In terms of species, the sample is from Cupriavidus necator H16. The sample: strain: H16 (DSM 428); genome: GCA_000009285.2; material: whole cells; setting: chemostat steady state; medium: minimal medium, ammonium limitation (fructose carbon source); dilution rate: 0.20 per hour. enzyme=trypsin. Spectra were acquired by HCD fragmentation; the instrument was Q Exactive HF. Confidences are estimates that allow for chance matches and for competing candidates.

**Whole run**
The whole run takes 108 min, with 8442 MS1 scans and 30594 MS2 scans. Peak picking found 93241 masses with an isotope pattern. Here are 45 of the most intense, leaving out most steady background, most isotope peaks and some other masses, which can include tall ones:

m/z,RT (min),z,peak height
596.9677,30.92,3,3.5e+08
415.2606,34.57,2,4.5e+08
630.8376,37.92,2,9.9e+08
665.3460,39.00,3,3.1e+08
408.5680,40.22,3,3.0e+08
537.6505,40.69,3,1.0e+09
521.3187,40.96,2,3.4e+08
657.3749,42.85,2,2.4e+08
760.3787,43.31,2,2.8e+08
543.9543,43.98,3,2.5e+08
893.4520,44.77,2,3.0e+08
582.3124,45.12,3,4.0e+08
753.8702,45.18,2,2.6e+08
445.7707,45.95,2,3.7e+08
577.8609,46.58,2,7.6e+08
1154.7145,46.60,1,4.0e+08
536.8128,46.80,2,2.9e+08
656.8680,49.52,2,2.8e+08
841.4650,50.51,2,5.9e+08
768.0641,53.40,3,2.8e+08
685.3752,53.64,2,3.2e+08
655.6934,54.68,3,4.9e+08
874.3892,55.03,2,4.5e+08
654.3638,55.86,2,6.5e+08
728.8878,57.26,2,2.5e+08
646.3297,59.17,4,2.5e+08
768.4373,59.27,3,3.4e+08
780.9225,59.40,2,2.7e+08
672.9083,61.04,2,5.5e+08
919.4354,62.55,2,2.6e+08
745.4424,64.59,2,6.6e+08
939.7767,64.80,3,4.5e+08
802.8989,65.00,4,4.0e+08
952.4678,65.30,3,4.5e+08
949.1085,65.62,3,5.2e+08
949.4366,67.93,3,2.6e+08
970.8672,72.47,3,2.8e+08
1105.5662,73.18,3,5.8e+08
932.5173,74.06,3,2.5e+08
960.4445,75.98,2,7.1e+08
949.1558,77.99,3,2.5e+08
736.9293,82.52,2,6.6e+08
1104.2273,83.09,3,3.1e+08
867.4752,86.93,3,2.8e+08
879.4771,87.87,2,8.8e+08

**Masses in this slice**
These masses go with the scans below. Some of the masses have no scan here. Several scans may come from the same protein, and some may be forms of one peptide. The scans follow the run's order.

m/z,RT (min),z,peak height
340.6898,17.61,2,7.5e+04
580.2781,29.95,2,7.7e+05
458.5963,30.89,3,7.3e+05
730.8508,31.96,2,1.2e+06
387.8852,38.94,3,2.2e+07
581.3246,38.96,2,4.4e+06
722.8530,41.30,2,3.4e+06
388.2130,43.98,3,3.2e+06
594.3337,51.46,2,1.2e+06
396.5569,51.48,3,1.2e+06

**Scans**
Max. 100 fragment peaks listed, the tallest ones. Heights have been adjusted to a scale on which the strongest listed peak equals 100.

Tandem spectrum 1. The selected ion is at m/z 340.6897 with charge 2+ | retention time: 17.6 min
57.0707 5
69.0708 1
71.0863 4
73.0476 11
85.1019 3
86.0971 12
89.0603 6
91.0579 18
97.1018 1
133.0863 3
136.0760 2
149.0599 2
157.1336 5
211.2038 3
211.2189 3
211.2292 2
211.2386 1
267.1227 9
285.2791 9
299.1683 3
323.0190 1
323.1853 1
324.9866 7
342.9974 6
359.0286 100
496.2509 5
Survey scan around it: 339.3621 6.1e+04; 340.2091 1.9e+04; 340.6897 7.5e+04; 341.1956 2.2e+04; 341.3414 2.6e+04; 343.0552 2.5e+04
Peak labels: none made
Suggested sequence: no peptide assigned

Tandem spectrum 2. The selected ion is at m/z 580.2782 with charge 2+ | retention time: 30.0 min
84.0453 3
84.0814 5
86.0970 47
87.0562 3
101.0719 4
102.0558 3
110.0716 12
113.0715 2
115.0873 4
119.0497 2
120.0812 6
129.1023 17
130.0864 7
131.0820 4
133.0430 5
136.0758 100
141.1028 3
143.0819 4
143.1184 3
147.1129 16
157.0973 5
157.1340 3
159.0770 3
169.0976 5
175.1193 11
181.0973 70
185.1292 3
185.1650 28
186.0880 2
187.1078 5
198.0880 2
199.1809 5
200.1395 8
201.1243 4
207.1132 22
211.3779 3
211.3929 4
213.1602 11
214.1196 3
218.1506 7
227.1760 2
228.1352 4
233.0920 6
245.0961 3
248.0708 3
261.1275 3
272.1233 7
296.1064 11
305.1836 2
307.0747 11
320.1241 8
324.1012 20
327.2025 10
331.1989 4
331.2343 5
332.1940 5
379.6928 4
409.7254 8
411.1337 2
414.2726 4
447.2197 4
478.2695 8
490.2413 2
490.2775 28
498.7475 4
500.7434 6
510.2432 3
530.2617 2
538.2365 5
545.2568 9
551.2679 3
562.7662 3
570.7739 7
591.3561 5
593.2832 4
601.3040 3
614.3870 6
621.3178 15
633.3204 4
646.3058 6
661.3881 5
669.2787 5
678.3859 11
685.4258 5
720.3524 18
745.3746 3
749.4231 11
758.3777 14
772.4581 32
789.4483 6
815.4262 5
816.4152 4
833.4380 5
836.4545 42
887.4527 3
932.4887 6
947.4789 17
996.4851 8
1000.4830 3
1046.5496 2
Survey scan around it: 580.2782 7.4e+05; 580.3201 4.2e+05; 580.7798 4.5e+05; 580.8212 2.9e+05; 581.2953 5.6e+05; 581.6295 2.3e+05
Peak labels: 136.0758 = immonium Y | 86.0970 = immonium L/I | 836.4545 = y8 | 772.4581 = y8-CH4SO | 324.1012 = b2 | 129.1023 = y1-H2O | 147.1129 = y1 | 296.1064 = a2 | 749.4231 = y7 | 678.3859 = y6 | 200.1395 = y2-H2O | 409.7254 = y8-H2O++ | 996.4851 = y9 | 478.2695 = y4 | 130.0864 = y1-NH3 | 218.1506 = y2 | 932.4887 = y9-CH4SO | 614.3870 = y6-CH4SO | 133.0430 = immonium C(cam) | 84.0814 = immonium K-NH3 | 331.2343 = y3 | 685.4258 = y7-CH4SO | 591.3561 = y5 | 414.2726 = y4-CH4SO | 201.1243 = y2-NH3 | 498.7475 = y9++ | 411.1337 = b3
Suggested sequence: YC(cam)SASIM(ox)LAK
Est. probability: 0.99
From: OsmC family protein (H16_A0481, Q0KEE0)

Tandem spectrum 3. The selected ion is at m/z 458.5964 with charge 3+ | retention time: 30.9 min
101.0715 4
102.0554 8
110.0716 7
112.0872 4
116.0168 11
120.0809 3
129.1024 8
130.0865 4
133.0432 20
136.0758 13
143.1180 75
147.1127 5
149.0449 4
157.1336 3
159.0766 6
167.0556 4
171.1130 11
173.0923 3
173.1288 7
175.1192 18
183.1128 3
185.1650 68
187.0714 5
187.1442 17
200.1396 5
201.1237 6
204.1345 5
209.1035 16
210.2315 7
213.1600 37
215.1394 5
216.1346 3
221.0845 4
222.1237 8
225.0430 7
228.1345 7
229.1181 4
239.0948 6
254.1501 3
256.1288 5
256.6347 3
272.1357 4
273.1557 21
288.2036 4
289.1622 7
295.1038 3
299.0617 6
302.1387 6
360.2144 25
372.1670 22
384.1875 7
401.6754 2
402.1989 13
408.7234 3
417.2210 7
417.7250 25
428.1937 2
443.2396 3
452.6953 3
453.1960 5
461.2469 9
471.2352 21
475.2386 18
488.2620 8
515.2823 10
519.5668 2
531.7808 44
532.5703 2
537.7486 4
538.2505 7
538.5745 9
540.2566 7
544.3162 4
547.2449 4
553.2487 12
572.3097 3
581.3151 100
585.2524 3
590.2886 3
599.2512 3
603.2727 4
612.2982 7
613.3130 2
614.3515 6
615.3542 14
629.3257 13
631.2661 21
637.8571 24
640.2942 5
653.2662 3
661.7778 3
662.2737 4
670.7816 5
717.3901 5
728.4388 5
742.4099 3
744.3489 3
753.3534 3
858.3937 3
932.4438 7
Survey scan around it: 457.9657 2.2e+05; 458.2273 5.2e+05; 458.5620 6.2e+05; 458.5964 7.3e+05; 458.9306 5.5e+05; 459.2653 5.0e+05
Peak labels: 581.3151 = y10++ | 185.1650 = a2 | 531.7808 = y9++ | 213.1600 = b2 | 360.2144 = y6++ | 417.7250 = y7++ | 637.8571 = y11++ | 475.2386 = y8++ | 175.1192 = y1 | 615.3542 = y5-NH3 | 932.4438 = y8-NH3 | 112.0872 = immonium R-NH3 | 408.7234 = y7-H2O++ | 572.3097 = y10-H2O++
Suggested sequence: VLVIDDSSTIRR
Est. probability: 0.99
From: Response regulator (pilG, Q0KDN7)

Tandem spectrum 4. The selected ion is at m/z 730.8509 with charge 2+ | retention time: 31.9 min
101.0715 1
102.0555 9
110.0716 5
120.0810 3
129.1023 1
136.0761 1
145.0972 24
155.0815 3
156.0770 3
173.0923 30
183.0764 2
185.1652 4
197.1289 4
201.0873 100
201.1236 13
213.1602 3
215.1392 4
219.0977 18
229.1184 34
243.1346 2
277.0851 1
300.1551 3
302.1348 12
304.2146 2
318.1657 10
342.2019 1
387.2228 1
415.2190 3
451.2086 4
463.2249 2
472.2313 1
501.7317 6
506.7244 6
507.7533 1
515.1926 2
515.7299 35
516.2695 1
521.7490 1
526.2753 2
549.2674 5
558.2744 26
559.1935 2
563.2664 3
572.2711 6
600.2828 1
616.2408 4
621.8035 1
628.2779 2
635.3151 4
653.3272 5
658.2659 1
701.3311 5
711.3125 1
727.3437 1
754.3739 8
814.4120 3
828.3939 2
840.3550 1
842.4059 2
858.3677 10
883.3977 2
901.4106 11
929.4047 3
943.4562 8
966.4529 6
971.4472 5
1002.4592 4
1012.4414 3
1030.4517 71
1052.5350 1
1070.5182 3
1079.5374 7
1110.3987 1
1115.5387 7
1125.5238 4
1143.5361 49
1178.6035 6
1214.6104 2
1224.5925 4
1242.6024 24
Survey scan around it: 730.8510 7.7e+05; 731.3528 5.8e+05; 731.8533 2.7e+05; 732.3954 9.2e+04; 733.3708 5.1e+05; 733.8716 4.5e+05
Peak labels: 201.0873 = y2-H2O | 1030.4517 = b9 | 1143.5361 = b10 | 515.7299 = b9++ | 229.1184 = int(VE) | 173.0923 = b2 | 1242.6024 = b11 | 145.0972 = a2 | 219.0977 = y2 | 201.1236 = int(VE-CO) | 302.1348 = b3 | 901.4106 = b8 | 318.1657 = y3 | 102.0555 = immonium E | 754.3739 = b7 | 1115.5387 = a10 | 1079.5374 = b10-CH4SO | 966.4529 = b9-CH4SO | 506.7244 = b9-H2O++ | 1178.6035 = b11-CH4SO | 572.2711 = b10++ | 653.3272 = b6 | 110.0716 = immonium H | 451.2086 = b8++ | 1224.5925 = b11-H2O | 635.3151 = b6-H2O | 185.1652 = int(IV-CO) | 1125.5238 = b10-H2O | 197.1289 = int(IT-H2O) | 1002.4592 = a9 | 215.1392 = int(IT) | 213.1602 = int(IV) | 155.0815 = b2-H2O | 563.2664 = b10-H2O++ | 1012.4414 = b9-H2O | 300.1551 = y3-H2O | 415.2190 = b4 | 1214.6104 = a11 | 883.3977 = b8-H2O | 515.1926 = int(HTM(ox)E) | 243.1346 = int(EI) | 621.8035 = b11++ | 516.2695 = b5 | 342.2019 = int(EIV) | 387.2228 = a4 | 277.0851 = int(M(ox)E)
Suggested sequence: TAEITHTM(ox)EIVEA
Est. probability: 0.99
From: OsmC family protein (H16_A0481, Q0KEE0)

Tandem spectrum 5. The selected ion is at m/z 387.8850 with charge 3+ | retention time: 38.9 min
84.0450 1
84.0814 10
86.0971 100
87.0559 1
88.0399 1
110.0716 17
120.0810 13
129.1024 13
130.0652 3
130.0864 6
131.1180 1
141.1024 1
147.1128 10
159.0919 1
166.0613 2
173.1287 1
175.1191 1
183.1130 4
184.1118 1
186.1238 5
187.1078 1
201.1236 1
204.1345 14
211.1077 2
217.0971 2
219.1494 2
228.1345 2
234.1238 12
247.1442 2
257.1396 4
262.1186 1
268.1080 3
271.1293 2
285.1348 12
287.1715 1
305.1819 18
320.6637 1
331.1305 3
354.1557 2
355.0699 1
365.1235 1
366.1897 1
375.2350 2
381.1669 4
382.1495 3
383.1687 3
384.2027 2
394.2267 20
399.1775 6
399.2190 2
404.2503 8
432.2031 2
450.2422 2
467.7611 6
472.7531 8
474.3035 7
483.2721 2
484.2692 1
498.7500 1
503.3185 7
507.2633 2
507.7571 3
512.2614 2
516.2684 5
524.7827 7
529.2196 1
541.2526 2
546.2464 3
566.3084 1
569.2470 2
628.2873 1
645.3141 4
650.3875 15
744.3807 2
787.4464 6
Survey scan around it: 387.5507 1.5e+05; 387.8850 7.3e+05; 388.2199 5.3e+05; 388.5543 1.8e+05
Peak labels: 86.0971 = immonium L/I | 394.2267 = y7++ | 305.1819 = y3 | 110.0716 = immonium H | 650.3875 = y6 | 204.1345 = y2 | 120.0810 = immonium F | 129.1024 = y1-H2O | 234.1238 = int(NF-CO) | 285.1348 = int(FH) | 84.0814 = immonium K-NH3 | 147.1128 = y1 | 404.2503 = y4 | 524.7827 = y9++ | 503.3185 = y5 | 399.1775 = int(NFH) | 787.4464 = y7 | 130.0864 = y1-NH3 | 467.7611 = y8++ | 516.2684 = y9-NH3++ | 186.1238 = y2-H2O | 257.1396 = int(FH-CO) | 183.1130 = int(VT-H2O) | 546.2464 = int(NFHF) | 384.2027 = int(HFV) | 432.2031 = int(FHF) | 483.2721 = int(HFVV) | 247.1442 = int(FV) | 219.1494 = int(FV-CO) | 228.1345 = b2 | 211.1077 = b2-NH3 | 512.2614 = b4 | 87.0559 = immonium N | 287.1715 = y3-H2O | 187.1078 = y2-NH3 | 262.1186 = int(NF) | 201.1236 = int(VT) | 484.2692 = a4 | 173.1287 = int(VT-CO)
Suggested sequence: INFHFVVTGK
Est. probability: 0.99
From: OsmC family protein (H16_A0481, Q0KEE0)

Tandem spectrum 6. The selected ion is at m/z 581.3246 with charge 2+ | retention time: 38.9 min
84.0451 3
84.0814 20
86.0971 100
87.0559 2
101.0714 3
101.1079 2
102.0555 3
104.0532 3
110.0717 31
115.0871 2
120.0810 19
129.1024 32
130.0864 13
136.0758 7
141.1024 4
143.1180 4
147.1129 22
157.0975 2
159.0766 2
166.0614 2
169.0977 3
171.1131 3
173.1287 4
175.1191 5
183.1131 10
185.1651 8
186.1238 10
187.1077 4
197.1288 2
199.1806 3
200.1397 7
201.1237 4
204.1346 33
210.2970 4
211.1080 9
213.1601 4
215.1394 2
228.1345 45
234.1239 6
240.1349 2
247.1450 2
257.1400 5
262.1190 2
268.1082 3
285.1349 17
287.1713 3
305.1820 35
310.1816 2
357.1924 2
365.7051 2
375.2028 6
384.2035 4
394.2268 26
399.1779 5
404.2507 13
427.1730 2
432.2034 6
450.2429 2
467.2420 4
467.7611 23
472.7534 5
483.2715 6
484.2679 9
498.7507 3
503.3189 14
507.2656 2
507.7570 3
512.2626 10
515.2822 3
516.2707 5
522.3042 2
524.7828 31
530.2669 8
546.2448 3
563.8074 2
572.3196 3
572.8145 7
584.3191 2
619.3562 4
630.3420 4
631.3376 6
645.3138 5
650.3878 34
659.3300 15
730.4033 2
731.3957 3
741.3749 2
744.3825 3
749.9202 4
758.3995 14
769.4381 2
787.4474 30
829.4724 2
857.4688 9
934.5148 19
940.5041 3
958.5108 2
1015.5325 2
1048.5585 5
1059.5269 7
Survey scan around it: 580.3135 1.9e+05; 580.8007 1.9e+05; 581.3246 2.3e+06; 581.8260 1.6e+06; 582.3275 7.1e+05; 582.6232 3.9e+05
Same neutral mass as scan 5, at another charge and at about the same time. Shared peaks include scan 5's y3, y4, y5, y6, y7, y7++, y8++ and y9++.
Peak labels: 86.0971 = immonium L/I | 228.1345 = b2 | 305.1820 = y3 | 650.3878 = y6 | 204.1346 = y2 | 129.1024 = y1-H2O | 110.0717 = immonium H | 524.7828 = y9++ | 787.4474 = y7 | 394.2268 = y7++ | 467.7611 = y8++ | 147.1129 = y1 | 84.0814 = immonium K-NH3 | 934.5148 = y8 | 120.0810 = immonium F | 285.1349 = int(FH) | 659.3300 = b5 | 758.3995 = b6 | 503.3189 = y5 | 404.2507 = y4 | 130.0864 = y1-NH3 | 186.1238 = y2-H2O | 183.1131 = int(VT-H2O) | 512.2626 = b4 | 484.2679 = a4 | 211.1080 = b2-NH3 | 857.4688 = b7 | 200.1397 = a2 | 572.8145 = precursor-NH3++ | 234.1239 = int(NF-CO) | 432.2034 = int(FHF) | 631.3376 = a5 | 483.2715 = int(HFVV) | 375.2028 = b3 | 1048.5585 = y9 | 516.2707 = y9-NH3++ | 257.1400 = int(FH-CO) | 399.1779 = int(NFH) | 201.1237 = int(VT) | 187.1077 = y2-NH3 | 384.2035 = int(HFV) | 173.1287 = int(VT-CO) | 572.3196 = precursor-H2O++ | 287.1713 = y3-H2O | 546.2448 = int(NFHF) | 940.5041 = b8-H2O | 247.1450 = int(FV) | 101.1079 = immonium K | 262.1190 = int(NF) | 730.4033 = a6 | 741.3749 = b6-NH3 | 958.5108 = b8 | 87.0559 = immonium N | 769.4381 = y7-H2O | 159.0766 = int(TG) | 1015.5325 = b9 | 357.1924 = b3-H2O | 829.4724 = a7
Suggested sequence: INFHFVVTGK
Est. probability: 0.99
From: OsmC family protein (H16_A0481, Q0KEE0)

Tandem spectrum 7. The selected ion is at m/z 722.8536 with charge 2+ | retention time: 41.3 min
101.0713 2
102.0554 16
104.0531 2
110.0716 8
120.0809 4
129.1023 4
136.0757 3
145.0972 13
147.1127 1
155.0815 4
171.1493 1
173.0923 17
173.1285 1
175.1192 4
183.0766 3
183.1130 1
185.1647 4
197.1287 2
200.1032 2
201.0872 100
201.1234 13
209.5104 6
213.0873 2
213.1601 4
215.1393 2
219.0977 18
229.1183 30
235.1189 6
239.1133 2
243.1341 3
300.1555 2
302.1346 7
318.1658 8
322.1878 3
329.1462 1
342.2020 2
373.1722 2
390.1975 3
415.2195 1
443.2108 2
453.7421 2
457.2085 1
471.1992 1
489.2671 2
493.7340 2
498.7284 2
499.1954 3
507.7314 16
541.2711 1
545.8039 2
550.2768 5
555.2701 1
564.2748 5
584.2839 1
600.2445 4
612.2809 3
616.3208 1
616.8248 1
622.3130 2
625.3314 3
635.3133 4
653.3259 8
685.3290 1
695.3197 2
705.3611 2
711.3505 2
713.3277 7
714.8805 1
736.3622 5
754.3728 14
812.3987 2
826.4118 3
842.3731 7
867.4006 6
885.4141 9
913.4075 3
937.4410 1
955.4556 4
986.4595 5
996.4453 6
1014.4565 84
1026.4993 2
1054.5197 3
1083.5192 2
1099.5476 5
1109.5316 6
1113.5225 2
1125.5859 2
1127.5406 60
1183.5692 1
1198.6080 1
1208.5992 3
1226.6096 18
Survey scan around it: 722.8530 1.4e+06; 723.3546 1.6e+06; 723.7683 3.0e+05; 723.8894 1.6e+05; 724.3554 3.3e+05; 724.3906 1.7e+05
Relative to scan 4, this peptide measures about 15.99 Da lighter. The peaks in common include scan 4's b2, b3, b4, b6, b7, y2 and y3. Moved by the same mass, divided by the ion's charge: that scan's b8 to 885.4141, b8++ to 443.2108, b9 to 1014.4565, b9++ to 507.7314, b10 to 1127.5406.
Peak labels: 201.0872 = y2-H2O | 1014.4565 = b9 | 1127.5406 = b10 | 229.1183 = int(VE) | 219.0977 = y2 | 1226.6096 = b11 | 173.0923 = b2 | 102.0554 = immonium E | 507.7314 = b9++ | 754.3728 = b7 | 201.1234 = int(VE-CO) | 145.0972 = a2 | 885.4141 = b8 | 653.3259 = b6 | 110.0716 = immonium H | 318.1658 = y3 | 302.1346 = b3 | 1109.5316 = b10-H2O | 996.4453 = b9-H2O | 867.4006 = b8-H2O | 1099.5476 = a10 | 564.2748 = b10++ | 986.4595 = a9 | 736.3622 = b7-H2O | 185.1647 = int(IV-CO) | 155.0815 = b2-H2O | 635.3133 = b6-H2O | 213.1601 = int(IV) | 1208.5992 = b11-H2O | 499.1954 = int(HTME) | 243.1341 = int(EI) | 625.3314 = a6 | 443.2108 = b8++ | 239.1133 = int(TH) | 215.1393 = int(IT) | 342.2020 = int(EIV) | 104.0531 = immonium M | 498.7284 = b9-H2O++ | 300.1555 = y3-H2O | 197.1287 = int(IT-H2O) | 415.2195 = b4 | 1198.6080 = a11 | 555.2701 = b10-H2O++ | 471.1992 = int(THTM)
Suggested sequence: TAEITHTMEIVEA
Est. probability: 0.99
From: OsmC family protein (H16_A0481, Q0KEE0)

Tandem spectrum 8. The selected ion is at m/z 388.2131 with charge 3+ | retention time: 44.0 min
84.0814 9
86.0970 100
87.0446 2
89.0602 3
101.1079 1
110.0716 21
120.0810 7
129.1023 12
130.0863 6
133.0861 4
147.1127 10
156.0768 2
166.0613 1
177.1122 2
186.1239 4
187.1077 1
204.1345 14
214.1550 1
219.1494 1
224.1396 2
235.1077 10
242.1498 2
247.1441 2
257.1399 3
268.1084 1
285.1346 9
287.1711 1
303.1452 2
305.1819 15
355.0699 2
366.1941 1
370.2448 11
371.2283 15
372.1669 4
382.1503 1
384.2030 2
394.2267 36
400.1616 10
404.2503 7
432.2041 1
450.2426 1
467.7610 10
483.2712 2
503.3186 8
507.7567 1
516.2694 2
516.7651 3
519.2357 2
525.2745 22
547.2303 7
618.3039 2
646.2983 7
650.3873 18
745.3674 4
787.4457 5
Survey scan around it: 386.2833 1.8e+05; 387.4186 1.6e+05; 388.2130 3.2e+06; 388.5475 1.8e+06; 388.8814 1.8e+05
Relative to scan 6, the neutral mass is about 0.98 Da heavier. Recurring here: scan 6's y2, y3, y4, y5, y6, y7, y7++ and y8++. Shifted by that mass, divided by the ion's charge: that scan's y9++ to 525.2745.
Peak labels: 86.0970 = immonium L/I | 394.2267 = y7++ | 525.2745 = y9++ | 110.0716 = immonium H | 650.3873 = y6 | 305.1819 = y3 | 204.1345 = y2 | 129.1023 = y1-H2O | 147.1127 = y1 | 400.1616 = int(N(deam)FH) | 467.7610 = y8++ | 285.1346 = int(FH) | 84.0814 = immonium K-NH3 | 503.3186 = y5 | 120.0810 = immonium F | 404.2503 = y4 | 547.2303 = int(N(deam)FHF) | 130.0863 = y1-NH3 | 787.4457 = y7 | 186.1239 = y2-H2O | 257.1399 = int(FH-CO) | 516.7651 = y9-NH3++ | 516.2694 = y9-H2O++ | 384.2030 = int(HFV) | 483.2712 = int(HFVV) | 247.1441 = int(FV) | 219.1494 = int(FV-CO) | 432.2041 = int(FHF) | 287.1711 = y3-H2O | 187.1077 = y2-NH3 | 101.1079 = immonium K
Suggested sequence: IN(deam)FHFVVTGK
Est. probability: 0.99
From: OsmC family protein (H16_A0481, Q0KEE0)

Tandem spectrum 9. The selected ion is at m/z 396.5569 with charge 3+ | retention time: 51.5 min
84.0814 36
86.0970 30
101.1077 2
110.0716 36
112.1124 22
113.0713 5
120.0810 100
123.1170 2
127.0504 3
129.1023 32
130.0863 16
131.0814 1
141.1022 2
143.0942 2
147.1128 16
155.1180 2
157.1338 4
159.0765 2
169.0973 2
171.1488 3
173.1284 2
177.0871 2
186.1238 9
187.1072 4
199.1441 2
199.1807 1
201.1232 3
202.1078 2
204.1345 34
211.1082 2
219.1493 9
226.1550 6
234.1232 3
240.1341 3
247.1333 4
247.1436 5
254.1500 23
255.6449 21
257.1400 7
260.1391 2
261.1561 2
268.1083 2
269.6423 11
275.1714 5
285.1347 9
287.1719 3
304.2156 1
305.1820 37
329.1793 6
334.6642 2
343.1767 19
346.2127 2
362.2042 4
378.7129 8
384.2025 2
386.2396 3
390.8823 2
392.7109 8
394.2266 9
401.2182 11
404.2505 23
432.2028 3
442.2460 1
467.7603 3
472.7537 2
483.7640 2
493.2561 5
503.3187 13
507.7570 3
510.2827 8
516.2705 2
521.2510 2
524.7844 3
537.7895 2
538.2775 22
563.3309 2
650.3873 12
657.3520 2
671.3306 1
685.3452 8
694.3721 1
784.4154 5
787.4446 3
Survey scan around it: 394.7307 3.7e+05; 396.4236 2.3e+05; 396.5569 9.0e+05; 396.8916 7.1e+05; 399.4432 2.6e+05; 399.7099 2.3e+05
Compared with scan 6, this peptide measures about 26.01 Da heavier. Shared peaks include scan 6's y3, y4, y5, y6, y7, y7++, y8++ and y9++. Shifted by that mass: that scan's b2 to 254.1500, b3 to 401.2182, b4 to 538.2775, b5 to 685.3452, b6 to 784.4154.
Peak labels: 120.0810 = immonium F | 305.1820 = y3 | 110.0716 = immonium H | 84.0814 = immonium K-NH3 | 204.1345 = y2 | 129.1023 = y1-H2O | 86.0970 = immonium L/I | 404.2505 = y4 | 254.1500 = b2 | 538.2775 = b4 | 112.1124 = a1 | 343.1767 = b5++ | 130.0863 = y1-NH3 | 147.1128 = y1 | 503.3187 = y5 | 650.3873 = y6 | 401.2182 = b3 | 269.6423 = b4++ | 186.1238 = y2-H2O | 285.1347 = int(FH) | 394.2266 = y7++ | 219.1493 = int(FV-CO) | 685.3452 = b5 | 392.7109 = b6++ | 510.2827 = a4 | 257.1400 = int(FH-CO) | 226.1550 = a2 | 784.4154 = b6 | 247.1436 = int(FV) | 187.1072 = y2-NH3 | 467.7603 = y8++ | 201.1232 = int(VT) | 386.2396 = y4-H2O | 287.1719 = y3-H2O | 432.2028 = int(FHF) | 524.7844 = y9++ | 787.4446 = y7 | 171.1488 = int(VV-CO) | 199.1441 = int(VV) | 159.0765 = int(TG) | 521.2510 = b4-NH3 | 657.3520 = a5 | 101.1077 = immonium K | 384.2025 = int(HFV) | 173.1284 = int(VT-CO) | 334.6642 = b5-NH3++ | 390.8823 = precursor-NH3+++ | 483.7640 = b8-H2O++ | 346.2127 = int(FVV) | 516.2705 = y9-NH3++ | 131.0814 = int(TG-CO) | 442.2460 = b7++
Suggested sequence: (+26)-INFHFVVTGK
Est. probability: 0.85
Other contenders: none of these, 0.15
From: OsmC family protein (H16_A0481, Q0KEE0)

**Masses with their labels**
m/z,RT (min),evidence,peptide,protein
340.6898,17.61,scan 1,unassigned,-
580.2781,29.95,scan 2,YC(cam)SASIM(ox)LAK,OsmC family protein (Q0KEE0)
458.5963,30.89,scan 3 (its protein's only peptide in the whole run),VLVIDDSSTIRR,pilG (rests on one peptide)
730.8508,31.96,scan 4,TAEITHTM(ox)EIVEA,OsmC family protein (Q0KEE0)
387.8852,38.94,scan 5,INFHFVVTGK,OsmC family protein (Q0KEE0)
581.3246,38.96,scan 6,INFHFVVTGK,OsmC family protein (Q0KEE0)
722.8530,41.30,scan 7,TAEITHTMEIVEA,OsmC family protein (Q0KEE0)
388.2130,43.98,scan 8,IN(deam)FHFVVTGK,OsmC family protein (Q0KEE0)
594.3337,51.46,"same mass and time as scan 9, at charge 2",(+26)-INFHFVVTGK,OsmC family protein (Q0KEE0)
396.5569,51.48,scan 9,(+26)-INFHFVVTGK,OsmC family protein (Q0KEE0)

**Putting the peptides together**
- Scans 2, 4, 5, 6, 7, 8 and 9: 3 peptides of OsmC family protein (H16_A0481, Q0KEE0). These scans cover residues 91-100 and 118-140 of its 140 residues.